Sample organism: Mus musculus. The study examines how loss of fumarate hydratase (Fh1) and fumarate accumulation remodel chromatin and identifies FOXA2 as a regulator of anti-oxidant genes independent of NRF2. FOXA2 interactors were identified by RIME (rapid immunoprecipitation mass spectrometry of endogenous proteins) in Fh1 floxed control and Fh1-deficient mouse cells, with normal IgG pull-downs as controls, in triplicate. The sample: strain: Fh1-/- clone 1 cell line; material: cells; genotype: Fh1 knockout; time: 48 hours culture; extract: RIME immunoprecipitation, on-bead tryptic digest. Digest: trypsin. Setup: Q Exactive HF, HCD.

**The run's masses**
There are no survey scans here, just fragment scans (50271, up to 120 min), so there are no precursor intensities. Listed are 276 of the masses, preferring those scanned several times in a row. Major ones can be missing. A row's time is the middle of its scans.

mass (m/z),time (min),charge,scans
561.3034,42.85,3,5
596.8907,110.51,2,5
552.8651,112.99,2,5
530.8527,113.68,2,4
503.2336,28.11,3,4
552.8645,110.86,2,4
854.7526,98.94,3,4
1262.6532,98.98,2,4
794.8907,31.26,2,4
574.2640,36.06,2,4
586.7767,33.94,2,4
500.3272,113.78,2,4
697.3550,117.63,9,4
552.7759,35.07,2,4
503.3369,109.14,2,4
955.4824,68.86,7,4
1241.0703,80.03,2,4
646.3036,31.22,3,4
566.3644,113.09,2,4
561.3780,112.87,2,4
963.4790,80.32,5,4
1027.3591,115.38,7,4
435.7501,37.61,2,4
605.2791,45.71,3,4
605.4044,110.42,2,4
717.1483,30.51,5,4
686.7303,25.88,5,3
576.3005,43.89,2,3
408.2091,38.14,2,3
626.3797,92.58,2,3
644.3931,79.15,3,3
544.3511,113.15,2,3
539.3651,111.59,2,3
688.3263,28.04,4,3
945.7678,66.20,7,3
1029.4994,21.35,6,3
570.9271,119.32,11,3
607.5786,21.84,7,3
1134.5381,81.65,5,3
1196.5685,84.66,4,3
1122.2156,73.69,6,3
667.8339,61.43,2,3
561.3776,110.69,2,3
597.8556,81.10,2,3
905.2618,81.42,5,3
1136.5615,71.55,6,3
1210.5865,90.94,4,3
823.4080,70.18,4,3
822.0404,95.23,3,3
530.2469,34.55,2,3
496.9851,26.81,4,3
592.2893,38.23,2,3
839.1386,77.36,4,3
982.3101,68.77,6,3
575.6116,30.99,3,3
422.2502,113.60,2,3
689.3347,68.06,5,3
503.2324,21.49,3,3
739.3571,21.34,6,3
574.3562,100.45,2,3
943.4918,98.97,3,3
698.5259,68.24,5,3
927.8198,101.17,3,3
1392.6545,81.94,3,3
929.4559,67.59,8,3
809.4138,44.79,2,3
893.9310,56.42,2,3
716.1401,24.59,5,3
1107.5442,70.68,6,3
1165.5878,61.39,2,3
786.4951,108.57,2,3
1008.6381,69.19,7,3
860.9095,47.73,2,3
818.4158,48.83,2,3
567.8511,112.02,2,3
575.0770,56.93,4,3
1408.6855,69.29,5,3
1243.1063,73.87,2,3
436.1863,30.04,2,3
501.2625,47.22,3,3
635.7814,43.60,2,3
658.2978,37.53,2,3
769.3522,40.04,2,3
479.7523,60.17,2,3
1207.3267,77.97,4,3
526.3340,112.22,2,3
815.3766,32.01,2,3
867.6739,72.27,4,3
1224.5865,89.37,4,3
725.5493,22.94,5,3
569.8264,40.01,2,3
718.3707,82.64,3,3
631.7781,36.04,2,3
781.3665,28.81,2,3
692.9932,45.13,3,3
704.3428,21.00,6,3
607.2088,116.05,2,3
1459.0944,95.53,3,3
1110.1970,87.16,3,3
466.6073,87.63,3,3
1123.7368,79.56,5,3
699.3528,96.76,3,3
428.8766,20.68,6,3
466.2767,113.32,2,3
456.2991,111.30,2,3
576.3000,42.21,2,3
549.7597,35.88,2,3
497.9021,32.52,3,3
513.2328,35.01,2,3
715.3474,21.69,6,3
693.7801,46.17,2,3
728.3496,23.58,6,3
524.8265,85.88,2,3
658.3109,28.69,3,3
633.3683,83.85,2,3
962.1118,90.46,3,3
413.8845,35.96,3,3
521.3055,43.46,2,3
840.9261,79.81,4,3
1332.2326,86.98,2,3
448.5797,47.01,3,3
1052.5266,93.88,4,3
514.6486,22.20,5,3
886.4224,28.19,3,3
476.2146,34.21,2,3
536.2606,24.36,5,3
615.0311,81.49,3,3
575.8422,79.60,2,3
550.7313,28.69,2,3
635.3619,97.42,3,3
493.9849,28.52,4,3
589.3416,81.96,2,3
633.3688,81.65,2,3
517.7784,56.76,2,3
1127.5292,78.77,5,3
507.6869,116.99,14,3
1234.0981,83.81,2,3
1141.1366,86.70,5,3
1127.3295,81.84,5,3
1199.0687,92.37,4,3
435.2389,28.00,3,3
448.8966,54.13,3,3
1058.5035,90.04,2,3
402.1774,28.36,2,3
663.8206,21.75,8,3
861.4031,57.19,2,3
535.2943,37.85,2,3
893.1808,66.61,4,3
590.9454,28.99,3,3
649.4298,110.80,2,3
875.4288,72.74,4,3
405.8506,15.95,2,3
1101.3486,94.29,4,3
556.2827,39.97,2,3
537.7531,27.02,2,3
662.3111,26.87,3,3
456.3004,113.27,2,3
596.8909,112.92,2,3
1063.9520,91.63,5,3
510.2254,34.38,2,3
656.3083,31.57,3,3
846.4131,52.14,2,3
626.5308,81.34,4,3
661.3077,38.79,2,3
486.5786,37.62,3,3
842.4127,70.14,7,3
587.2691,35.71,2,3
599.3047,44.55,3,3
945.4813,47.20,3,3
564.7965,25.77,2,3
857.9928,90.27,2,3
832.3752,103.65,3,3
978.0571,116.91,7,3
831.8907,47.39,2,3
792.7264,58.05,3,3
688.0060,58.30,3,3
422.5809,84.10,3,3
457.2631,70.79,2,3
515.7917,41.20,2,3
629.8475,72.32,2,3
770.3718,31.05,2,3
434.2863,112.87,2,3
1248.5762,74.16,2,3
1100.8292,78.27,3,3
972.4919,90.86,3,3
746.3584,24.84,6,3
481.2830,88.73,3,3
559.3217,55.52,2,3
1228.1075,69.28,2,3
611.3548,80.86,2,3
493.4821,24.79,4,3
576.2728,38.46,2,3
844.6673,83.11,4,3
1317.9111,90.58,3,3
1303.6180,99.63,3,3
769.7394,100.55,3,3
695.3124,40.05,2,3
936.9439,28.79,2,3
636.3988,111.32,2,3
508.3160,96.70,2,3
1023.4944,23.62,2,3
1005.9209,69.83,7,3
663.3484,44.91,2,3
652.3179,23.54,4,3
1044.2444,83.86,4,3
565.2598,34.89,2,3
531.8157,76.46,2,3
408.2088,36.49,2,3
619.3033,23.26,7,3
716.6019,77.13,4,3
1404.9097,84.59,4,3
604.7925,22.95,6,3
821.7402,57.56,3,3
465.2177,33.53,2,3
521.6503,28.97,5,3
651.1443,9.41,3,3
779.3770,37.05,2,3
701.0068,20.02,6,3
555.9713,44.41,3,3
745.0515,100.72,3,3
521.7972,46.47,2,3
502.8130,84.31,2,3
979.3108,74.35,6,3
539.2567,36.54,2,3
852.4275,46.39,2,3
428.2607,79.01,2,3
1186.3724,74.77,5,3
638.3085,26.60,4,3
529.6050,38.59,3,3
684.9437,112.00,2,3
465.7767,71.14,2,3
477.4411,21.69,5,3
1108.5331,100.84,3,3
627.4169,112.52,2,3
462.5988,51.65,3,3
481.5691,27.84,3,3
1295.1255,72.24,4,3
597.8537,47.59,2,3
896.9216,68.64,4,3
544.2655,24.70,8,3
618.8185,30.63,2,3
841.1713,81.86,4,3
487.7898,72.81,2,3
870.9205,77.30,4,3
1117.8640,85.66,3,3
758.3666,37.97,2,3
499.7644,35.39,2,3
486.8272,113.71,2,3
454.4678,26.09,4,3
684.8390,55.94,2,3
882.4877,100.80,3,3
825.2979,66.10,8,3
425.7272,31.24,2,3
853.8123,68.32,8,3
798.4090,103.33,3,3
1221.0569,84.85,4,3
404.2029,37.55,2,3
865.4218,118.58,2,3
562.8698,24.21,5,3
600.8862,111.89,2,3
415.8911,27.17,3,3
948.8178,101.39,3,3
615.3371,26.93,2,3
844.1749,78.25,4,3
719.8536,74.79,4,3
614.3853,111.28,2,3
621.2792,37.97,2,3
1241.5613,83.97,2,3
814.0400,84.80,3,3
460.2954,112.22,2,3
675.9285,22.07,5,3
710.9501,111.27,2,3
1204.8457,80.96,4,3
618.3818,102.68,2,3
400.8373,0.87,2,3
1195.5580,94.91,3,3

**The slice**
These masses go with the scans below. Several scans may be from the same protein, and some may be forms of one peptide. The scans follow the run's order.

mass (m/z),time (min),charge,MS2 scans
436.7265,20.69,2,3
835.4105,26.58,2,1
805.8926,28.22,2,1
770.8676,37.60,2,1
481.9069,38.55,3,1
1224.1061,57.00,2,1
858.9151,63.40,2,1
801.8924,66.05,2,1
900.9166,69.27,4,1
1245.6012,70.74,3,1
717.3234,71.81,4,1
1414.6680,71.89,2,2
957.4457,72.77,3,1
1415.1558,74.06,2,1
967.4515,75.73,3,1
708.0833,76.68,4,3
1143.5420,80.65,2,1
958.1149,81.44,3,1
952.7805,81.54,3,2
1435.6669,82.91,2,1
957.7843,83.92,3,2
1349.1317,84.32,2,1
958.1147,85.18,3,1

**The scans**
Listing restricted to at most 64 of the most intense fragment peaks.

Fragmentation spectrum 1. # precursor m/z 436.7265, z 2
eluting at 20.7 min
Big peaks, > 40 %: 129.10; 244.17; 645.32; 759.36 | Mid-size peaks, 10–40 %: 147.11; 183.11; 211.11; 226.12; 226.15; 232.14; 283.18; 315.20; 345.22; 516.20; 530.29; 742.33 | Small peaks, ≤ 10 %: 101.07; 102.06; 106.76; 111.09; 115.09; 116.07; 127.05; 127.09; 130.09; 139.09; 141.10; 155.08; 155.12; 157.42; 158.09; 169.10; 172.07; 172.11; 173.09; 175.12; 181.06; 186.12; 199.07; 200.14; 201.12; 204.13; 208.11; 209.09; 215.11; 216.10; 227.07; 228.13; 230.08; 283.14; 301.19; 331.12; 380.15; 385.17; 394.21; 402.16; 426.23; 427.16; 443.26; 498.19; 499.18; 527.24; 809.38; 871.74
Annotated peaks: Q immonium = 101.07 | y1-18 = 129.10 | y1-17 = 130.09 | internal AP-28 = 141.10 | y1 = 147.11 | internal AP = 169.10 | a2 = 200.14 | b2-17 = 211.11 | internal SQ = 216.10 | y2-18 = 226.15 | b2 = 228.13 | internal ND = 230.08 | y2 = 244.17 | y3 = 315.20 | internal DSQ = 331.12 | internal DSQA = 402.16 | y4-17 = 426.23 | y4 = 443.26 | y5 = 530.29 | y6 = 645.32 | y7-17 = 742.33 | y7 = 759.36
Plausible peptides:
1. LNDSQAPK [99%]
From: Immunoglobulin G-binding protein A (spa, P38507, Staphylococcus aureus), a common contaminant

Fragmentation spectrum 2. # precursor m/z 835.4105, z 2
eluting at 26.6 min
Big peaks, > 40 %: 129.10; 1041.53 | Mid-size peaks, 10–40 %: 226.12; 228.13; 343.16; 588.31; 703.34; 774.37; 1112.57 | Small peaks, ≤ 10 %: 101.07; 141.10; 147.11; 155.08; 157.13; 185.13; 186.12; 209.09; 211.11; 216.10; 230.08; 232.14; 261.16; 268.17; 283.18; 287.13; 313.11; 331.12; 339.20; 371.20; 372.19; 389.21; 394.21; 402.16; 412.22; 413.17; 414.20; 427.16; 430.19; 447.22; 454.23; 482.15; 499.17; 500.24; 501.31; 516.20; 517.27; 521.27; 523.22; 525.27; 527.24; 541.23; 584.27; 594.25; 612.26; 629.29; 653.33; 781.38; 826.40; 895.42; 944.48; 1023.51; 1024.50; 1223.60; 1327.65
Compared with scan 1, the neutral mass is about 797.37 Da heavier. Shared peaks include scan 1's b2 and y1. Moved by the same mass: that scan's y2 to 1041.53 (y9 here), y3 to 1112.57 (y10 here), y5 to 1327.65 (y12 here).
Annotated peaks: Q immonium = 101.07 | y1-18 = 129.10 | y1 = 147.11 | b2-17 = 211.11 | internal SQ = 216.10 | b2 = 228.13 | internal ND = 230.08 | y2 = 261.16 | internal PK[Acetyl] = 268.17 | internal SQA = 287.13 | internal DSQ-18 = 313.11 | internal DSQ = 331.12 | internal APK[Acetyl] = 339.20 | b3 = 343.16 | y3-18 = 371.20 | y3-17 = 372.19 | y3 = 389.21 | internal DSQA = 402.16 | b4-17 = 413.17 | b4 = 430.19 | internal PK[Acetyl]AD = 454.23 | y4-17 = 500.24 | y4 = 517.27 | y9^2 = 521.27 | internal PK[Acetyl]ADA = 525.27 | b5-17 = 541.23 | y5 = 588.31 | b6-17 = 612.26 | b6 = 629.29 | internal PK[Acetyl]ADAQ = 653.33 | y6 = 703.34 | y7 = 774.37 | parent-18^2 = 826.40 | y8 = 944.48 | y9-18 = 1023.51 | y9-17 = 1024.50 | y9 = 1041.53 | y10 = 1112.57 | y11-17 = 1223.60 | y12 = 1327.65
Plausible peptides:
1. LNDSQAPK[Acetyl]ADAQQNK [90%]
From: Immunoglobulin G-binding protein A (spa, P38507, Staphylococcus aureus), a common contaminant

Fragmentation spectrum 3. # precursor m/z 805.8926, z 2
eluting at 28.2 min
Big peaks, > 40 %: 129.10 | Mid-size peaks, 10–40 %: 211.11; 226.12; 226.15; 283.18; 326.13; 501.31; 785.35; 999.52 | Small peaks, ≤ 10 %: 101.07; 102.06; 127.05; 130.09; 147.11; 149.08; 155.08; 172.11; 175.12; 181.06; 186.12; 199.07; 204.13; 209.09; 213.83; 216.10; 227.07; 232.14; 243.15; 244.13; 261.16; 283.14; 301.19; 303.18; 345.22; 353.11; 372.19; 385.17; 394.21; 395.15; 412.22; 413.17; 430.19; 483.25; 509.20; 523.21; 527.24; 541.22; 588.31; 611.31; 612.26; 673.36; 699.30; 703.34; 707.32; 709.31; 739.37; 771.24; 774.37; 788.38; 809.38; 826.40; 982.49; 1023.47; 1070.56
Relative to scan 2, the neutral mass is about 59.04 Da lighter. Recurring here: that scan's y1, y2, y5, y6 and y7.
Annotated peaks: Q immonium = 101.07 | y1-18 = 129.10 | y1-17 = 130.09 | y1 = 147.11 | b2 = 211.11 | y2-18 = 243.15 | y2-17 = 244.13 | y2 = 261.16 | b3 = 326.13 | y3-17 = 372.19 | a4 = 385.17 | b4-18 = 395.15 | internal PKAD = 412.22 | b4 = 413.17 | internal PKADA = 483.25 | b5-18 = 523.21 | b5 = 541.22 | y5 = 588.31 | internal PKADAQ = 611.31 | b6 = 612.26 | y6 = 703.34 | y7 = 774.37 | y9-17 = 982.49 | y9 = 999.52 | b10 = 1023.47 | y10 = 1070.56
Plausible peptides:
1. LN[Ammonia-loss]DSQAPKADAQQNK [75%]
From: Immunoglobulin G-binding protein A (spa, P38507, Staphylococcus aureus), a common contaminant, if the peptide is right

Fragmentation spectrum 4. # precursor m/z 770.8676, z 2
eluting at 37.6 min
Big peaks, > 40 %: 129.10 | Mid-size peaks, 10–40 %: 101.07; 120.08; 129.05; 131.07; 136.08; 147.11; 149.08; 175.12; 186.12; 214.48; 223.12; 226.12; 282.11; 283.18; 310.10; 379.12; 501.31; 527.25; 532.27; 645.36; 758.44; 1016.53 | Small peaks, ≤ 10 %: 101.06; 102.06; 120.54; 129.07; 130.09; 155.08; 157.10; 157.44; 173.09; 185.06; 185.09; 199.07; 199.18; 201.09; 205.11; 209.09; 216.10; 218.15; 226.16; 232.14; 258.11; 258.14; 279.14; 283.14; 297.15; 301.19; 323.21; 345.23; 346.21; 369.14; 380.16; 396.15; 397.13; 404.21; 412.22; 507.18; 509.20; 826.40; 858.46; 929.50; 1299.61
Annotated peaks: Q immonium = 101.07 | E immonium = 102.06 | y1-18 = 129.10 | y1-17 = 130.09 | y1 = 147.11 | a2 = 185.06 | internal GEA = 258.11 | y2-17 = 258.14 | a3 = 282.11 | b3 = 310.10 | y3 = 346.21 | a4 = 369.14 | b4-18 = 379.12 | b4 = 397.13 | b5-18 = 507.18 | y5 = 532.27 | y6 = 645.36 | y8 = 858.46 | y9 = 929.50 | y10 = 1016.53
Plausible peptides:
1. D[Dehydrated]DPSQSANVLGEAQK [40%]
2. DD[Dehydrated]PSQSANVLGEAQK [40%]
3. DDPS[Dehydrated]QSANVLGEAQK [5%]
The doubt is over which residue is modified.
From: Immunoglobulin G-binding protein A (spa, P38507, Staphylococcus aureus), a common contaminant

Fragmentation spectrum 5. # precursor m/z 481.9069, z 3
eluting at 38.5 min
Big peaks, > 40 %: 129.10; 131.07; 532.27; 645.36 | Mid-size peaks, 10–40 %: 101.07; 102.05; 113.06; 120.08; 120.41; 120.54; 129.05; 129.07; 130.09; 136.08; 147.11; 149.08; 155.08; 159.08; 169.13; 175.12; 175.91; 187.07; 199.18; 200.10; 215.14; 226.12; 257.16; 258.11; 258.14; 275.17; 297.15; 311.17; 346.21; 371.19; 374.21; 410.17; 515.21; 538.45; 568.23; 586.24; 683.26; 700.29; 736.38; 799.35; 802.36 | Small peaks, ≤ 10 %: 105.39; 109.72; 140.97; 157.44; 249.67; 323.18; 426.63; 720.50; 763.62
Annotated peaks: Q immonium = 101.07 | E immonium = 102.05 | y1-18 = 129.10 | y1-17 = 130.09 | y1 = 147.11 | internal SA = 159.08 | internal GE = 187.07 | internal AQ = 200.10 | y2-18 = 257.16 | internal GEA = 258.11 | y2-17 = 258.14 | y2 = 275.17 | y6^2 = 323.18 | y3 = 346.21 | internal LGEA = 371.19 | b4-18 = 410.17 | b5 = 515.21 | y5 = 532.27 | b6-18 = 568.23 | b6 = 586.24 | y6 = 645.36 | b7-17 = 683.26 | b7 = 700.29 | b8 = 799.35
Plausible peptides:
1. DPSQSANVLGEAQK [99%]
From: Immunoglobulin G-binding protein A (spa, P38507, Staphylococcus aureus), a common contaminant

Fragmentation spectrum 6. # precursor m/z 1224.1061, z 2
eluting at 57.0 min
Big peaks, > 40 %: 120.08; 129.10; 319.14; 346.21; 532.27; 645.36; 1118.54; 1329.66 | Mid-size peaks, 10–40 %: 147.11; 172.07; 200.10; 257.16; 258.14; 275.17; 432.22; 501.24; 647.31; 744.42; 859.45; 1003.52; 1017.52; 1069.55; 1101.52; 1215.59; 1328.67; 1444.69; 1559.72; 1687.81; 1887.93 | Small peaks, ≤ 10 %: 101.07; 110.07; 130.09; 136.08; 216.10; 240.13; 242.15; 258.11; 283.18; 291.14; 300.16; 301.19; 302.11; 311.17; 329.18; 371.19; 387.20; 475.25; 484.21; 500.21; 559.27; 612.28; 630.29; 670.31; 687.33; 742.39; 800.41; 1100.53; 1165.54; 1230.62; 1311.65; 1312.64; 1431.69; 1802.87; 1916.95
Against scan 5, this peptide measures about 1003.50 Da heavier. The peaks in common include that scan's y1, y2, y3, y5 and y6. Moved by the same mass: scan 5's b8 to 1802.87 (b17 here).
Annotated peaks: Q immonium = 101.07 | F immonium = 120.08 | y1-18 = 129.10 | y1-17 = 130.09 | y1 = 147.11 | b2 = 172.07 | internal AQ = 200.10 | internal QS = 216.10 | internal IQ = 242.15 | y2-18 = 257.16 | internal GEA = 258.11 | y2-17 = 258.14 | y2 = 275.17 | a3 = 291.14 | internal LGE = 300.16 | b3-17 = 302.11 | b3 = 319.14 | y3-17 = 329.18 | y3 = 346.21 | internal LGEA = 371.19 | b4 = 432.22 | y4 = 475.25 | y5 = 532.27 | b6-17 = 630.29 | y6 = 645.36 | b6 = 647.31 | b7-18 = 742.39 | y7 = 744.42 | y8 = 859.45 | b9 = 1003.52 | y10 = 1017.52 | b10-18 = 1100.53 | b10-17 = 1101.52 | b10 = 1118.54 | b11 = 1215.59 | y13-18 = 1311.65 | y13-17 = 1312.64 | y13 = 1329.66 | y14 = 1444.69 | y15 = 1559.72 | y16 = 1687.81 | b17 = 1802.87 | y18 = 1887.93
Plausible peptides:
1. NGFIQSLKDDPSQSAN[Deamidated]VLGEAQK [99%]
From: Immunoglobulin G-binding protein A (spa, P38507, Staphylococcus aureus), a common contaminant

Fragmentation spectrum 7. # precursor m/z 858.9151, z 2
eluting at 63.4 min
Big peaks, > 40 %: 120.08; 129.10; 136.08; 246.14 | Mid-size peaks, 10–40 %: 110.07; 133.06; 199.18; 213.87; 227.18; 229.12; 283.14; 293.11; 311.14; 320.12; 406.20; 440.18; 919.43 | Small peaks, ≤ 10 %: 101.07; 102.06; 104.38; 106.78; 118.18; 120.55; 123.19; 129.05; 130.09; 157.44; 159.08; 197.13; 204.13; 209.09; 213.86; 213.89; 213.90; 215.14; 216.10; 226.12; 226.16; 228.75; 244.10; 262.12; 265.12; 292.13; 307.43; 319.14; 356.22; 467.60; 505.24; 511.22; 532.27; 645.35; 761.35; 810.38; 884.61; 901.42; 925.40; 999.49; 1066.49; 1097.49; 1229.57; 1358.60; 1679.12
Annotated peaks: Q immonium = 101.07 | E immonium = 102.06 | F immonium = 120.08 | y1 = 133.06 | Y immonium = 136.08 | internal SA = 159.08 | internal IL-28 = 199.18 | internal QS = 216.10 | internal IL = 227.18 | y2-17 = 229.12 | y2 = 246.14 | b2 = 262.12 | internal YE-28 = 265.12 | internal FY-28 = 283.14 | internal YE = 293.11 | internal FY = 311.14 | internal EIL = 356.22 | internal YEI = 406.20 | internal FYE = 440.18 | b4 = 505.24 | b6 = 761.35 | b8-18 = 901.42 | b8 = 919.43 | b9 = 1066.49 | b10 = 1229.57 | b11 = 1358.60
Plausible peptides:
1. FNKDQQSAFYEILN [99%]
From: Immunoglobulin G-binding protein A (spa, P38507, Staphylococcus aureus), a common contaminant

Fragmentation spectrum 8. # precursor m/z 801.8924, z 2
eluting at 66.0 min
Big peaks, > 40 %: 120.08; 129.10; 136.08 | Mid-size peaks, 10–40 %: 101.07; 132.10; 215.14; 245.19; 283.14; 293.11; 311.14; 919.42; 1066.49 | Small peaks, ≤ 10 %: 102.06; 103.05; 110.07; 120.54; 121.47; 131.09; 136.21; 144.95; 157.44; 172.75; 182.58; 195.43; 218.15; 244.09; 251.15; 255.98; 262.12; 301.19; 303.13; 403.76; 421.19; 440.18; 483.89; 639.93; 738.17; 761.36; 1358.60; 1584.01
Against scan 7, the neutral mass is about 114.05 Da lighter. Recurring here: scan 7's b2, b6, b8, b9 and b11. Moved by the same mass: that scan's y2 to 132.10 (y1 here).
Annotated peaks: Q immonium = 101.07 | E immonium = 102.06 | F immonium = 120.08 | y1 = 132.10 | Y immonium = 136.08 | internal DQ = 244.09 | y2 = 245.19 | b2 = 262.12 | internal FY-28 = 283.14 | internal YE = 293.11 | internal FY = 311.14 | internal FYE = 440.18 | b6 = 761.36 | b8 = 919.42 | b9 = 1066.49 | b11 = 1358.60
Plausible peptides:
1. FNKDQQSAFYEIL [99%]
From: Immunoglobulin G-binding protein A (spa, P38507, Staphylococcus aureus), a common contaminant

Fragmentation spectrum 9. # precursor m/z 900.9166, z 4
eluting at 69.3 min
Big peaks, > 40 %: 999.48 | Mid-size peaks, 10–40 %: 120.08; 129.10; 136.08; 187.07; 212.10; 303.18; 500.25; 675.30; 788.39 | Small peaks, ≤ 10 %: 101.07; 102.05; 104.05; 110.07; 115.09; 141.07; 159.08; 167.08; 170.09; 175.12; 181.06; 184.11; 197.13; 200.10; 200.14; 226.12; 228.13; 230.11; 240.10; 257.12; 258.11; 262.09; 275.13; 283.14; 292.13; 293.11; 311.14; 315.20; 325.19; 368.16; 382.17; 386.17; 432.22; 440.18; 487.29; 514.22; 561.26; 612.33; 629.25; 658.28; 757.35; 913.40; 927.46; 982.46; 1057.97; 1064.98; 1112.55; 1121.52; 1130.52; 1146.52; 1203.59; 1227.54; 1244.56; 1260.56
Annotated peaks: Q immonium = 101.07 | E immonium = 102.05 | M immonium = 104.05 | F immonium = 120.08 | Y immonium = 136.08 | a2 = 159.08 | y1 = 175.12 | internal PN-28 = 184.11 | b2 = 187.07 | internal AQ = 200.10 | internal LN-28 = 200.14 | internal PN = 212.10 | internal LN = 228.13 | a3 = 230.11 | b3-18 = 240.10 | internal QQ = 257.12 | b3 = 258.11 | internal NM[Oxidation] = 262.09 | internal FY-28 = 283.14 | internal YE = 293.11 | y2 = 303.18 | internal FY = 311.14 | internal PNL = 325.19 | b4-18 = 368.16 | b4 = 386.17 | y3 = 432.22 | internal FYE = 440.18 | y8^2 = 500.25 | b5 = 514.22 | y4 = 561.26 | b6 = 629.25 | y5-17 = 658.28 | y5 = 675.30 | b7 = 757.35 | y6 = 788.39 | y8-17 = 982.46 | y8 = 999.48 | b18^2 = 1057.97 | y9 = 1146.52 | y10 = 1260.56
Plausible peptides:
1. ADAQQN[Deamidated]KFNKDQQSAFYEILNM[Oxidation]PNLNEEQR [90%]
From: Immunoglobulin G-binding protein A (spa, P38507, Staphylococcus aureus), a common contaminant

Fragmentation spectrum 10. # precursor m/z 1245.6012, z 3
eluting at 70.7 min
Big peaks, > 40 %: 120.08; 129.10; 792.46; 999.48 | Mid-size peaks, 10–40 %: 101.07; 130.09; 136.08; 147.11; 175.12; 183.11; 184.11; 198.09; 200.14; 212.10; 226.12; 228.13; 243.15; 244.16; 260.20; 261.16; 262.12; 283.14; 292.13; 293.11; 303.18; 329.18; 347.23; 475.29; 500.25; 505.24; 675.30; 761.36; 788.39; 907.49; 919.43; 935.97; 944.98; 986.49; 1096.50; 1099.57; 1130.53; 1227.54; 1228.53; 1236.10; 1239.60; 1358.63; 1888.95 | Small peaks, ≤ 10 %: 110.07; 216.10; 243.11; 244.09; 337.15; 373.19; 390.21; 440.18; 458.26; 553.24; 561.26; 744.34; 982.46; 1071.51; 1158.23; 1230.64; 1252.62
Annotated peaks: Q immonium = 101.07 | F immonium = 120.08 | y1-18 = 129.10 | y1-17 = 130.09 | Y immonium = 136.08 | y1 = 147.11 | y2 = 260.20 | b2 = 262.12 | internal IQS = 329.18 | y3 = 347.23 | b3-17 = 373.19 | b3 = 390.21 | internal FYE = 440.18 | y4-17 = 458.26 | y4 = 475.29 | internal KDQQ = 500.25 | b4 = 505.24 | b6 = 761.36 | y7 = 792.46 | y8 = 907.49 | b8 = 919.43 | y16-17^2 = 935.97 | y21^2 = 1252.62
Plausible peptides:
1. FNKDQQSAFYEILNM[Oxidation]PNLNEEQRN[Deamidated]GFIQSLK picked at isotope +2 [85%]
From: Immunoglobulin G-binding protein A (spa, P38507, Staphylococcus aureus), a common contaminant

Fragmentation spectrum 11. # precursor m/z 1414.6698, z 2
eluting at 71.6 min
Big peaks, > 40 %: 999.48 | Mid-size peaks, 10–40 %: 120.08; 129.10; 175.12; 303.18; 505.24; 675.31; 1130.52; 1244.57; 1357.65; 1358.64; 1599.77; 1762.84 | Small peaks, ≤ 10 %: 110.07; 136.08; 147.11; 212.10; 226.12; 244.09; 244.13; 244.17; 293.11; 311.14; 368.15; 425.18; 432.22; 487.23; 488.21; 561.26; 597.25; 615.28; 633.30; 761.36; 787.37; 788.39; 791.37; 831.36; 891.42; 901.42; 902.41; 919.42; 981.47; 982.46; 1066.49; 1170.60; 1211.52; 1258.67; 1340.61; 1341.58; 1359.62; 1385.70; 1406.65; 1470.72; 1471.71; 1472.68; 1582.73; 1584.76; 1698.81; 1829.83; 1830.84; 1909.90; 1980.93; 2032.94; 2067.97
Relative to scan 7, this peptide measures about 1111.51 Da heavier. Recurring here: that scan's b4, b6, b8 and b9. Moved by the same mass: scan 7's y1 to 1244.57 (y10 here), y2 to 1357.65 (y11 here).
Annotated peaks: F immonium = 120.08 | Y immonium = 136.08 | y1 = 175.12 | internal PN = 212.10 | internal DQ = 244.09 | internal KD = 244.13 | internal YE = 293.11 | y2 = 303.18 | internal FY = 311.14 | y3 = 432.22 | b4-18 = 487.23 | b4-17 = 488.21 | b4 = 505.24 | y4 = 561.26 | b5-18 = 615.28 | b5 = 633.30 | y5 = 675.31 | b6 = 761.36 | y6 = 788.39 | b7-17 = 831.36 | b8-18 = 901.42 | b8-17 = 902.41 | b8 = 919.42 | y8-18 = 981.47 | y8-17 = 982.46 | y8 = 999.48 | b9 = 1066.49 | y9 = 1130.52 | y10 = 1244.57 | b11-17 = 1341.58 | y11 = 1357.65 | y12 = 1470.72 | y13-17 = 1582.73 | b13 = 1584.76 | y13 = 1599.77 | b14 = 1698.81 | y14 = 1762.84 | b15 = 1829.83 | b15 isotope = 1830.84 | y15 = 1909.90 | y16 = 1980.93 | y17 = 2067.97
Plausible peptides:
1. FNKDQQSAFYEILNMPNLNEEQR [99%]
From: Immunoglobulin G-binding protein A (spa, P38507, Staphylococcus aureus), a common contaminant

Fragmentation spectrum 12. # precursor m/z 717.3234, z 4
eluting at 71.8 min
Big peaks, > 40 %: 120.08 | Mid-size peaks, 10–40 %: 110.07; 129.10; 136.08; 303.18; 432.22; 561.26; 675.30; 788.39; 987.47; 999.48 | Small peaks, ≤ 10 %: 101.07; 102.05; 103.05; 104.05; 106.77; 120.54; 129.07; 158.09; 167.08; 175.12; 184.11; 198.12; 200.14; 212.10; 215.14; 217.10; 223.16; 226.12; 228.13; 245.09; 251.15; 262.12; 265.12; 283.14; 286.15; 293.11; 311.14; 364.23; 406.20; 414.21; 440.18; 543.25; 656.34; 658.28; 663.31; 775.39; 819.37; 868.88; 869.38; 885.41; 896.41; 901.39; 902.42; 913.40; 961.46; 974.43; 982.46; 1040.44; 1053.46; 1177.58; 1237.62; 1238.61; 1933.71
Against scan 11, the neutral mass is about 37.94 Da heavier. The peaks in common include that scan's y1, y2, y3, y4, y5, y6 and y8.
Annotated peaks: Q immonium = 101.07 | E immonium = 102.05 | M immonium = 104.05 | F immonium = 120.08 | Y immonium = 136.08 | y1-17 = 158.09 | y1 = 175.12 | internal PN-28 = 184.11 | internal LN-28 = 200.14 | internal PN = 212.10 | internal LN = 228.13 | b2-17 = 245.09 | b2 = 262.12 | internal FY-28 = 283.14 | y2-17 = 286.15 | y2 = 303.18 | internal FY = 311.14 | y3-18 = 414.21 | y3 = 432.22 | y4-18 = 543.25 | y4 = 561.26 | y5-17 = 658.28 | y5 = 675.30 | y6 = 788.39 | y13^2 = 819.37 | b14^2 = 868.88 | b14^2 isotope = 869.38 | y7-17 = 885.41 | y7 = 902.42 | y15^2 = 974.43 | y8-17 = 982.46 | y8 = 999.48 | y17^2 = 1053.46
Plausible peptides:
1. FNKDQQSAFYEILNMPNLNEEQR, carrying a calcium ion in place of two protons (+37.947 Da) at an undetermined site [90%]
From: Immunoglobulin G-binding protein A (spa, P38507, Staphylococcus aureus), a common contaminant

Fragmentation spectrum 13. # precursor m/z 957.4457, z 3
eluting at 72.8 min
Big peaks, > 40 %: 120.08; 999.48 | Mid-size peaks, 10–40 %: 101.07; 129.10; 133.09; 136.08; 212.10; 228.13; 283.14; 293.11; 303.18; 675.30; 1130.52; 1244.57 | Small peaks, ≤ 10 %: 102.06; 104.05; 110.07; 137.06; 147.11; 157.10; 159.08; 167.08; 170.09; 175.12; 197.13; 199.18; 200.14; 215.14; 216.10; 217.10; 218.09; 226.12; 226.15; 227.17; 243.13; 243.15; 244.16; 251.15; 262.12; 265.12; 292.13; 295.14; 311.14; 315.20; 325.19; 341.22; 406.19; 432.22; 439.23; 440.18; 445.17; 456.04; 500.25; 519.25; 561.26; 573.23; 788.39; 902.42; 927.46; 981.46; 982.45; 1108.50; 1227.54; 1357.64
Against scan 11, the neutral mass is about 41.99 Da heavier. Recurring here: that scan's y1, y2, y4, y6, y8, y9, y10 and y11. Shifted by that mass: scan 11's b5 to 675.30, b9 to 1108.50.
Annotated peaks: Q immonium = 101.07 | E immonium = 102.06 | M immonium = 104.05 | F immonium = 120.08 | Y immonium = 136.08 | internal SA = 159.08 | y1 = 175.12 | internal IL-28 = 199.18 | internal LN-28 = 200.14 | internal PN = 212.10 | internal EI-28 = 215.14 | internal QS = 216.10 | internal IL = 227.17 | internal LN = 228.13 | internal EI = 243.13 | b2 = 262.12 | internal YE-28 = 265.12 | internal FY-28 = 283.14 | internal YE = 293.11 | y2 = 303.18 | internal FY = 311.14 | internal PNL = 325.19 | internal ILN = 341.22 | internal YEI = 406.19 | b3 = 432.22 | internal PNLN = 439.23 | internal FYE = 440.18 | y8^2 = 500.25 | y4 = 561.26 | b5 = 675.30 | y6 = 788.39 | y7 = 902.42 | y8-18 = 981.46 | y8-17 = 982.45 | y8 = 999.48 | b9 = 1108.50 | y9 = 1130.52 | y10-17 = 1227.54 | y10 = 1244.57 | y11 = 1357.64
Plausible peptides:
1. FNK[Acetyl]DQQSAFYEILNMPNLNEEQR [85%]
From: Immunoglobulin G-binding protein A (spa, P38507, Staphylococcus aureus), a common contaminant

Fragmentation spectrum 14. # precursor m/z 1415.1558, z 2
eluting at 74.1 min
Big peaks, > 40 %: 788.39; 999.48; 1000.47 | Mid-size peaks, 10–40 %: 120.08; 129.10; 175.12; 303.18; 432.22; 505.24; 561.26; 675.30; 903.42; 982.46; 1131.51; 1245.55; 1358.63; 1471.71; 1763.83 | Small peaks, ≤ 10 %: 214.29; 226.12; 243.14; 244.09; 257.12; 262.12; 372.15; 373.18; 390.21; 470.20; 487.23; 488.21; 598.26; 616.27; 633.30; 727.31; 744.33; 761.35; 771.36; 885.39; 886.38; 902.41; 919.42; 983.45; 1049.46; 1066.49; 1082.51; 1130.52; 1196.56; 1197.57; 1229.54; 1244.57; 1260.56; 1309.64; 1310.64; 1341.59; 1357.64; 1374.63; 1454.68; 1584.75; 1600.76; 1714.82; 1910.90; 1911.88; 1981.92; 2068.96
Relative to scan 11, the neutral mass is about 0.97 Da heavier. Shared peaks include scan 11's b9, b13, y1, y2, y3, y4, y5 and y6. Shifted by that mass: scan 11's y8 to 1000.47, y9 to 1131.51, y10 to 1245.55, y11 to 1358.63, y13 to 1600.76.
Annotated peaks: F immonium = 120.08 | y1 = 175.12 | internal NK = 243.14 | internal DQ = 244.09 | internal QQ = 257.12 | b2 = 262.12 | y2 = 303.18 | internal DQQ = 372.15 | b3-17 = 373.18 | b3 = 390.21 | y3 = 432.22 | b4-18 = 487.23 | b4-17 = 488.21 | b4 = 505.24 | y4 = 561.26 | b5-17 = 616.27 | b5 = 633.30 | y5 = 675.30 | b6-17 = 744.33 | b6 = 761.35 | y6-17 = 771.36 | y6 = 788.39 | y7-17 = 886.38 | b8-17 = 902.41 | y7 = 903.42 | b8 = 919.42 | y8-18 = 982.46 | y8-17 = 983.45 | y8 = 1000.47 | b9-17 = 1049.46 | b9 = 1066.49 | y9 = 1131.51 | y10 = 1245.55 | y11 = 1358.63 | b13 = 1584.75 | y13 = 1600.76 | y14 = 1763.83 | y15 = 1910.90 | y16 = 1981.92 | y17 = 2068.96
Plausible peptides:
1. FNKDQQSAFYEILNMPN[Deamidated]LNEEQR [98%]
From: Immunoglobulin G-binding protein A (spa, P38507, Staphylococcus aureus), a common contaminant

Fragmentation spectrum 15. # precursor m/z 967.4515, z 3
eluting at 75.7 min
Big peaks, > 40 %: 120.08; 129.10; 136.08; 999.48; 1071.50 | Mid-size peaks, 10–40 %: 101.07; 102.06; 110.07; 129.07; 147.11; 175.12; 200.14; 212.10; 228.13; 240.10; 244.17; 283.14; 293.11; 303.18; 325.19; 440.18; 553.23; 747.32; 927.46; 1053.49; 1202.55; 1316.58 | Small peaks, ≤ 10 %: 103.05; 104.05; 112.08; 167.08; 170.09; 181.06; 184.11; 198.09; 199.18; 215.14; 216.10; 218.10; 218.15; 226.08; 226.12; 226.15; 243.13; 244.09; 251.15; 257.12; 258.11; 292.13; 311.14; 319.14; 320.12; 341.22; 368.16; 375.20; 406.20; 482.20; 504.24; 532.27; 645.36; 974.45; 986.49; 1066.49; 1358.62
Annotated peaks: nothing assigned
Plausible peptides: none found

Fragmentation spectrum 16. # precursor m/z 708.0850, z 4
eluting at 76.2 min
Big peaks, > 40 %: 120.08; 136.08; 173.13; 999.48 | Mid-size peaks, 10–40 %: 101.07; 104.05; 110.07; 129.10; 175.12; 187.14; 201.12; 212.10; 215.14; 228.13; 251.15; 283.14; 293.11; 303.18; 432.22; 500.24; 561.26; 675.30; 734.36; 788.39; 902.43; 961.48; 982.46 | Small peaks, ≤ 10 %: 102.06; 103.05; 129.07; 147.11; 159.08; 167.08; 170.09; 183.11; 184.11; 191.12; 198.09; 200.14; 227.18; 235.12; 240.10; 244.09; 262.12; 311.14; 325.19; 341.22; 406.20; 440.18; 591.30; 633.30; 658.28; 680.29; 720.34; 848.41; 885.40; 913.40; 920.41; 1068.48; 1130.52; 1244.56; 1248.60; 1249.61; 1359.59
Same neutral mass as scan 14, in a different charge state, but 2 min later. A modification may sit on another residue here, which would move the fragments between the two sites. Shared peaks include scan 14's b2, b5, y1, y2, y3, y4, y5 and y6.
Annotated peaks: Q immonium = 101.07 | E immonium = 102.06 | M immonium = 104.05 | F immonium = 120.08 | Y immonium = 136.08 | internal SA = 159.08 | y1 = 175.12 | internal PN-28 = 184.11 | internal LN-28 = 200.14 | internal PN = 212.10 | internal IL = 227.18 | internal LN = 228.13 | internal DQ = 244.09 | b2 = 262.12 | internal FY-28 = 283.14 | internal YE = 293.11 | y2 = 303.18 | internal FY = 311.14 | internal PNL = 325.19 | internal ILN = 341.22 | internal YEI = 406.20 | y3 = 432.22 | internal FYE = 440.18 | y8^2 = 500.24 | y4 = 561.26 | b5 = 633.30 | y5-17 = 658.28 | y5 = 675.30 | b11^2 = 680.29 | y6 = 788.39 | y7-17 = 885.40 | y7 = 902.43 | b8 = 920.41 | y8-17 = 982.46 | y8 = 999.48 | y9 = 1130.52 | y10 = 1244.56 | b11 = 1359.59
Plausible peptides:
1. FNKDQQ[Deamidated]SAFYEILNMPNLNEEQR [60%]
2. FNKDQ[Deamidated]QSAFYEILNMPNLNEEQR [15%]
3. FN[Deamidated]KDQQSAFYEILNMPNLNEEQR [15%]
The doubt is over which residue is modified.
From: Immunoglobulin G-binding protein A (spa, P38507, Staphylococcus aureus), a common contaminant

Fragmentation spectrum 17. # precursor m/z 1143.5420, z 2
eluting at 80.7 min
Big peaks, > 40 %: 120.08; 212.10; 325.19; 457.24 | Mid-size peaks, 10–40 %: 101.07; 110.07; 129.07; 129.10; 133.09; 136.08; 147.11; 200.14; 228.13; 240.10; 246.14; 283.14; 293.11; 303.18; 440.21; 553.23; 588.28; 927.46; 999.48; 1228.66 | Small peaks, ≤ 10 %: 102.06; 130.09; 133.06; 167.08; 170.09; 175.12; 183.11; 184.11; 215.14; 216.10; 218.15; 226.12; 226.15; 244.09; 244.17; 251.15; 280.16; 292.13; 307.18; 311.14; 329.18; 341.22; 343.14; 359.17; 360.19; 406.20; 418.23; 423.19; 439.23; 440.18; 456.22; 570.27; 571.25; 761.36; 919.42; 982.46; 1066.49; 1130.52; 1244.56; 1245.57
Relative to scan 11, the neutral mass is about 542.26 Da lighter. The peaks in common include scan 11's b6, b8 and b9. Shifted by that mass: that scan's y9 to 588.28 (y5 here).
Annotated peaks: Q immonium = 101.07 | E immonium = 102.06 | F immonium = 120.08 | y1 = 133.06 | Y immonium = 136.08 | y2-18 = 228.13 | y2 = 246.14 | internal PNL = 325.19 | internal ILN = 341.22 | internal NMP = 343.14 | internal LNM = 359.17 | y3 = 360.19 | internal YEI = 406.20 | y4-18 = 439.23 | internal FYE = 440.18 | y4-17 = 440.21 | internal LNMP = 456.22 | y4 = 457.24 | y5-17 = 571.25 | y5 = 588.28 | b6 = 761.36 | b8 = 919.42 | b9 = 1066.49
Plausible peptides:
1. FNKDQQSAFYEILNMPNLN [90%]
From: Immunoglobulin G-binding protein A (spa, P38507, Staphylococcus aureus), a common contaminant

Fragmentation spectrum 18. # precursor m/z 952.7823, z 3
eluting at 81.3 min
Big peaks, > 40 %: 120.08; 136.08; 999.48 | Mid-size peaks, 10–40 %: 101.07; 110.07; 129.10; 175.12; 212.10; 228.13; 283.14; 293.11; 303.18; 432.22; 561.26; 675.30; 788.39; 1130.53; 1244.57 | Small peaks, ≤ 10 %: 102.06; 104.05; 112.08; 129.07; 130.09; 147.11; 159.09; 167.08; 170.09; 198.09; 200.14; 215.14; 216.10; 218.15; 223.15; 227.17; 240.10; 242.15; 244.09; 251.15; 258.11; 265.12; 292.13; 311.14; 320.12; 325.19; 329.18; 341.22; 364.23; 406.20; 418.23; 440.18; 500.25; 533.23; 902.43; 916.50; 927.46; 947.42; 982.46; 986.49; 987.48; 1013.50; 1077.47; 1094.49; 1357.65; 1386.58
Annotated peaks: Q immonium = 101.07 | E immonium = 102.06 | M immonium = 104.05 | F immonium = 120.08 | Y immonium = 136.08 | y1 = 175.12 | internal QS-18 = 198.09 | internal LN-28 = 200.14 | internal PN = 212.10 | internal QS = 216.10 | internal IL = 227.17 | internal LN = 228.13 | internal EQ-18 = 240.10 | internal DQ = 244.09 | internal EQ = 258.11 | internal YE-28 = 265.12 | internal FY-28 = 283.14 | internal YE = 293.11 | y2 = 303.18 | internal FY = 311.14 | internal PNL = 325.19 | internal ILN = 341.22 | internal YEI = 406.20 | y3 = 432.22 | internal FYE = 440.18 | y8^2 = 500.25 | b4 = 533.23 | y4 = 561.26 | y5 = 675.30 | y6 = 788.39 | y7 = 902.43 | b8 = 947.42 | y8-17 = 982.46 | y8 = 999.48 | b9 = 1094.49 | y9 = 1130.53 | y10 = 1244.57 | y11 = 1357.65 | b11 = 1386.58
Plausible peptides:
1. [Formyl]-FNKDQQSAFYEILNMPNLNEEQR [45%]
2. FNK[Formyl]DQQSAFYEILNMPNLNEEQR [45%]
The doubt is over which residue is modified.
From: Immunoglobulin G-binding protein A (spa, P38507, Staphylococcus aureus), a common contaminant

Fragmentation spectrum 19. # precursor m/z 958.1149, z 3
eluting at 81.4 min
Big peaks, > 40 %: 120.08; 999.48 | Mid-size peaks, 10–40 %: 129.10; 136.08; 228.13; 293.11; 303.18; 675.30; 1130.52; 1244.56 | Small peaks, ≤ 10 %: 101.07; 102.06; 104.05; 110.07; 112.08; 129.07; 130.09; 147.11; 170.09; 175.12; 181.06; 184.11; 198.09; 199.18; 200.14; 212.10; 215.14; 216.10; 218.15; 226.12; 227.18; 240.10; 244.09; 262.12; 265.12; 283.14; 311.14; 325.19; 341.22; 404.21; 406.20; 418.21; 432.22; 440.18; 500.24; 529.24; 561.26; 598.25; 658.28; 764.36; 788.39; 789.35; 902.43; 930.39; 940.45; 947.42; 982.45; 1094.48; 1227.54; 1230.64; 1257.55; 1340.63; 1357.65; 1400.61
Against scan 11, this peptide measures about 44.00 Da heavier. Recurring here: scan 11's y1, y2, y3, y4, y5, y6 and y8.
Annotated peaks: Q immonium = 101.07 | E immonium = 102.06 | M immonium = 104.05 | F immonium = 120.08 | Y immonium = 136.08 | y1 = 175.12 | internal PN-28 = 184.11 | internal QS-18 = 198.09 | internal IL-28 = 199.18 | internal LN-28 = 200.14 | internal PN = 212.10 | internal QS = 216.10 | internal IL = 227.18 | internal LN = 228.13 | internal DQ = 244.09 | b2 = 262.12 | internal YE-28 = 265.12 | internal FY-28 = 283.14 | internal YE = 293.11 | y2 = 303.18 | internal FY = 311.14 | internal PNL = 325.19 | internal ILN = 341.22 | internal YEI = 406.20 | b3 = 418.21 | y3 = 432.22 | internal FYE = 440.18 | y8^2 = 500.24 | y4 = 561.26 | y5-17 = 658.28 | y5 = 675.30 | y6 = 788.39 | b6 = 789.35 | y7 = 902.43 | b8-17 = 930.39 | b8 = 947.42 | y8-17 = 982.45 | y8 = 999.48 | b9 = 1094.48 | b10 = 1257.55
Plausible peptides:
1. FNK[Formyl]DQQSAFYEILNM[Oxidation]PNLNEEQR [80%]
2. [Formyl]-FNKDQQSAFYEILNM[Oxidation]PNLNEEQR [10%]
The doubt is over which residue is modified.
From: Immunoglobulin G-binding protein A (spa, P38507, Staphylococcus aureus), a common contaminant

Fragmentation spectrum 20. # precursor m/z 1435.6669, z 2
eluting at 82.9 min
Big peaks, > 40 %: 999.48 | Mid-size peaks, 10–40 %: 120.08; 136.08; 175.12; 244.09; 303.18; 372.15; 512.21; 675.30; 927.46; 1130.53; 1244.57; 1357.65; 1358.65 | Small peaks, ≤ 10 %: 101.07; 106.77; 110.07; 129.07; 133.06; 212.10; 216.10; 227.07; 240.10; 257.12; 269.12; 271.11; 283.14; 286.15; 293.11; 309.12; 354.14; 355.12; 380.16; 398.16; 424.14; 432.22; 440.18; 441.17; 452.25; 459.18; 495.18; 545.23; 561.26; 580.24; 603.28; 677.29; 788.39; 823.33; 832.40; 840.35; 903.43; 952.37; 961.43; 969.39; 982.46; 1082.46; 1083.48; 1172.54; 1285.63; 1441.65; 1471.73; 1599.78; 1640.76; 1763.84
Same neutral mass as scan 13, at another charge, but 10 min later. Recurring here: scan 13's y1, y2, y4, y6, y8, y9, y10 and y11.
Annotated peaks: Q immonium = 101.07 | F immonium = 120.08 | Y immonium = 136.08 | y1 = 175.12 | internal PN = 212.10 | internal QS = 216.10 | internal DQ = 244.09 | internal QQ = 257.12 | y2-17 = 286.15 | internal YE = 293.11 | y2 = 303.18 | internal DQQ = 372.15 | b3 = 432.22 | internal FYE = 440.18 | internal DQQS = 459.18 | y4 = 561.26 | b5 = 675.30 | y6 = 788.39 | b8 = 961.43 | y8-17 = 982.46 | y8 = 999.48 | y9 = 1130.53 | y10 = 1244.57 | y11 = 1357.65 | y11 isotope = 1358.65 | y13 = 1599.78
Plausible peptides:
1. FNK[Acetyl]DQQSAFYEILNMPNLNEEQR [65%]
2. [Acetyl]-FNKDQQSAFYEILNMPNLNEEQR [20%]
The doubt is over which residue is modified.
From: Immunoglobulin G-binding protein A (spa, P38507, Staphylococcus aureus), a common contaminant

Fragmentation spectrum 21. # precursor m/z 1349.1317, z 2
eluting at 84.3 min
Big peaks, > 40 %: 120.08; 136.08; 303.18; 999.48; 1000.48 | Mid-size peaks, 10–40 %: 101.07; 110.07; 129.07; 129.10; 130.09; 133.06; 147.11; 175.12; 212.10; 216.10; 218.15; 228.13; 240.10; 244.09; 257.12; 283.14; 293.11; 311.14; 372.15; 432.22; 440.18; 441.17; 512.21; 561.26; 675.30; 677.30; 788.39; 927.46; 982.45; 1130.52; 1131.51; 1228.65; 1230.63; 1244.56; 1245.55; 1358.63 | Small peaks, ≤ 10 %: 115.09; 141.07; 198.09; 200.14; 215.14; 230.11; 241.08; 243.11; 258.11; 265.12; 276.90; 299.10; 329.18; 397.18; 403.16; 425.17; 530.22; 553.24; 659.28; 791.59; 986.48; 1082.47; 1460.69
Against scan 11, the neutral mass is about 131.08 Da lighter. The peaks in common include scan 11's y1, y2, y3, y4, y5, y6 and y8.
Annotated peaks: Q immonium = 101.07 | F immonium = 120.08 | Y immonium = 136.08 | y1 = 175.12 | y2 = 303.18 | internal DQQ = 372.15 | y3 = 432.22 | internal FYE = 440.18 | y4 = 561.26 | y5 = 675.30 | y6 = 788.39 | y8-17 = 982.45 | y8 = 999.48
Plausible peptides:
1. NKDQQSAFYEILNM[Oxidation]PNLNEEQR [90%]
From: Immunoglobulin G-binding protein A (spa, P38507, Staphylococcus aureus), a common contaminant

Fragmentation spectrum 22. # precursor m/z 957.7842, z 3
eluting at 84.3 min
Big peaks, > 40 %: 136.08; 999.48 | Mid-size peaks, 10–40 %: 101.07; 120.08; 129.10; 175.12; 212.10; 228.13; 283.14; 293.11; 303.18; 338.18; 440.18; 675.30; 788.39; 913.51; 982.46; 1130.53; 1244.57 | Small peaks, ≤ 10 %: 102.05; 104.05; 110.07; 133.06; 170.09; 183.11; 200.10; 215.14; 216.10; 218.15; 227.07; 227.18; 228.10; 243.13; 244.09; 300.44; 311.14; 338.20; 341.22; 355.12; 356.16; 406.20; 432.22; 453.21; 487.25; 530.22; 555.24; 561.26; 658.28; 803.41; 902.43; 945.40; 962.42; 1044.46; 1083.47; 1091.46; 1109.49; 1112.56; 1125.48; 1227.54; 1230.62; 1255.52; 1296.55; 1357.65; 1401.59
Compared with scan 11, this peptide measures about 43.01 Da heavier. Shared peaks include scan 11's y3, y4, y5, y6, y8, y9, y10 and y11. Shifted by that mass: that scan's b8 to 962.42.
Annotated peaks: Q immonium = 101.07 | E immonium = 102.05 | M immonium = 104.05 | F immonium = 120.08 | Y immonium = 136.08 | y1 = 175.12 | internal PN = 212.10 | internal EI-28 = 215.14 | internal QS = 216.10 | internal IL = 227.18 | internal LN = 228.13 | internal EI = 243.13 | internal DQ = 244.09 | internal FY-28 = 283.14 | internal YE = 293.11 | y2 = 303.18 | internal FY = 311.14 | internal ILN = 341.22 | internal YEI = 406.20 | y3 = 432.22 | internal FYE = 440.18 | y4 = 561.26 | y5-17 = 658.28 | y5 = 675.30 | y6 = 788.39 | y7 = 902.43 | b8-17 = 945.40 | b8 = 962.42 | y8-17 = 982.46 | y8 = 999.48 | y9 = 1130.53 | y10-17 = 1227.54 | y10 = 1244.57 | y11 = 1357.65
Plausible peptides:
1. [Carbamyl]-FNKDQQSAFYEILNMPNLNEEQR [70%]
2. FNK[Carbamyl]DQQSAFYEILNMPNLNEEQR [5%]
The doubt is over which residue is modified.
From: Immunoglobulin G-binding protein A (spa, P38507, Staphylococcus aureus), a common contaminant, if the peptide is right

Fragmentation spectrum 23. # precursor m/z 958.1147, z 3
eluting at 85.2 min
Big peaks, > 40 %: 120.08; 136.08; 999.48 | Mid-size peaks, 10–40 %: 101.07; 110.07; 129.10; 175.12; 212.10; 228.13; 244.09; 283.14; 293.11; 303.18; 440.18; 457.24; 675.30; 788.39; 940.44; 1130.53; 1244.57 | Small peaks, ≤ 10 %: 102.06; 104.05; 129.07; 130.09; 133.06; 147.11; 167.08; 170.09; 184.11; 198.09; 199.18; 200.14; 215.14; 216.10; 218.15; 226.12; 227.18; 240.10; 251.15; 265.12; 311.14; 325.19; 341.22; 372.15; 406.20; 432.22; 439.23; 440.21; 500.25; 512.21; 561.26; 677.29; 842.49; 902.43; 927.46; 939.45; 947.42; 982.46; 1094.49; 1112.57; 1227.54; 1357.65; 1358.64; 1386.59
Annotated peaks: Q immonium = 101.07 | E immonium = 102.06 | M immonium = 104.05 | F immonium = 120.08 | Y immonium = 136.08 | y1 = 175.12 | internal PN-28 = 184.11 | internal QS-18 = 198.09 | internal IL-28 = 199.18 | internal LN-28 = 200.14 | internal PN = 212.10 | internal QS = 216.10 | internal IL = 227.18 | internal LN = 228.13 | internal DQ = 244.09 | internal YE-28 = 265.12 | internal FY-28 = 283.14 | internal YE = 293.11 | y2 = 303.18 | internal FY = 311.14 | internal PNL = 325.19 | internal ILN = 341.22 | internal DQQ = 372.15 | internal YEI = 406.20 | y3 = 432.22 | internal PNLN = 439.23 | internal FYE = 440.18 | y8^2 = 500.25 | y4 = 561.26 | y5 = 675.30 | y6 = 788.39 | y7 = 902.43 | b8 = 947.42 | y8-17 = 982.46 | y8 = 999.48 | b9 = 1094.49 | b11 = 1386.59
Plausible peptides:
1. [Formyl]-FNKDQQSAFYEILNM[Oxidation]PNLNEEQR [45%]
2. FNK[Formyl]DQQSAFYEILNM[Oxidation]PNLNEEQR [30%]
3. FNKDQQS[Formyl]AFYEILNM[Oxidation]PNLNEEQR [5%]
The doubt is over which residue is modified.
From: Immunoglobulin G-binding protein A (spa, P38507, Staphylococcus aureus), a common contaminant

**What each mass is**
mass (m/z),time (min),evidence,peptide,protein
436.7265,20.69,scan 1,LNDSQAPK,"spa of Staphylococcus aureus, a contaminant"
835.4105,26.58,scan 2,LNDSQAPK[Acetyl]ADAQQNK,"spa of Staphylococcus aureus, a contaminant"
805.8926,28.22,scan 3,LN[Ammonia-loss]DSQAPKADAQQNK (uncertain),"spa of Staphylococcus aureus, a contaminant, if the peptide is right"
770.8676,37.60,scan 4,D[Dehydrated]DPSQSANVLGEAQK (site uncertain),"spa of Staphylococcus aureus, a contaminant"
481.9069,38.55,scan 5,DPSQSANVLGEAQK,"spa of Staphylococcus aureus, a contaminant"
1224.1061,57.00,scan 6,NGFIQSLKDDPSQSAN[Deamidated]VLGEAQK,"spa of Staphylococcus aureus, a contaminant"
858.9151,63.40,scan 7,FNKDQQSAFYEILN,"spa of Staphylococcus aureus, a contaminant"
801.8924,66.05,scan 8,FNKDQQSAFYEIL,"spa of Staphylococcus aureus, a contaminant"
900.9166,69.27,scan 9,ADAQQN[Deamidated]KFNKDQQSAFYEILNM[Oxidation]PNLNEEQR,"spa of Staphylococcus aureus, a contaminant"
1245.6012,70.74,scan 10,FNKDQQSAFYEILNM[Oxidation]PNLNEEQRN[Deamidated]GFIQSLK picked at isotope +2,"spa of Staphylococcus aureus, a contaminant"
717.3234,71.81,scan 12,FNKDQQSAFYEILNMPNLNEEQR + a calcium ion in place of two protons (+37.947 Da) (site open),"spa of Staphylococcus aureus, a contaminant"
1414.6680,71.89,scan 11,FNKDQQSAFYEILNMPNLNEEQR,"spa of Staphylococcus aureus, a contaminant"
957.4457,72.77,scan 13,FNK[Acetyl]DQQSAFYEILNMPNLNEEQR,"spa of Staphylococcus aureus, a contaminant"
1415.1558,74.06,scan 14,FNKDQQSAFYEILNMPN[Deamidated]LNEEQR,"spa of Staphylococcus aureus, a contaminant"
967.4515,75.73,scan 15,unassigned,-
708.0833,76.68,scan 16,FNKDQQ[Deamidated]SAFYEILNMPNLNEEQR (site uncertain),"spa of Staphylococcus aureus, a contaminant"
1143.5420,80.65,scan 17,FNKDQQSAFYEILNMPNLN,"spa of Staphylococcus aureus, a contaminant"
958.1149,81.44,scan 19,FNK[Formyl]DQQSAFYEILNM[Oxidation]PNLNEEQR (site uncertain),"spa of Staphylococcus aureus, a contaminant"
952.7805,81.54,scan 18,[Formyl]-FNKDQQSAFYEILNMPNLNEEQR (site uncertain),"spa of Staphylococcus aureus, a contaminant"
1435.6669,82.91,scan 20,FNK[Acetyl]DQQSAFYEILNMPNLNEEQR (site uncertain),"spa of Staphylococcus aureus, a contaminant"
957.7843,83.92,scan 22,[Carbamyl]-FNKDQQSAFYEILNMPNLNEEQR (uncertain),"spa of Staphylococcus aureus, a contaminant, if the peptide is right"
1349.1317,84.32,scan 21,NKDQQSAFYEILNM[Oxidation]PNLNEEQR,"spa of Staphylococcus aureus, a contaminant"
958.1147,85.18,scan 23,[Formyl]-FNKDQQSAFYEILNM[Oxidation]PNLNEEQR (site uncertain),"spa of Staphylococcus aureus, a contaminant"

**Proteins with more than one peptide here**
- Scans 1, 2, 4, 5, 6, 7, 8, 9, 10, 11, 12, 13, 14, 16, 17, 18, 19, 20, 21 and 23: 12 peptides of Immunoglobulin G-binding protein A (spa, P38507, Staphylococcus aureus), a common contaminant. These scans cover residues 62-130 of its 508 residues. Scans 3 and 22 may belong here too.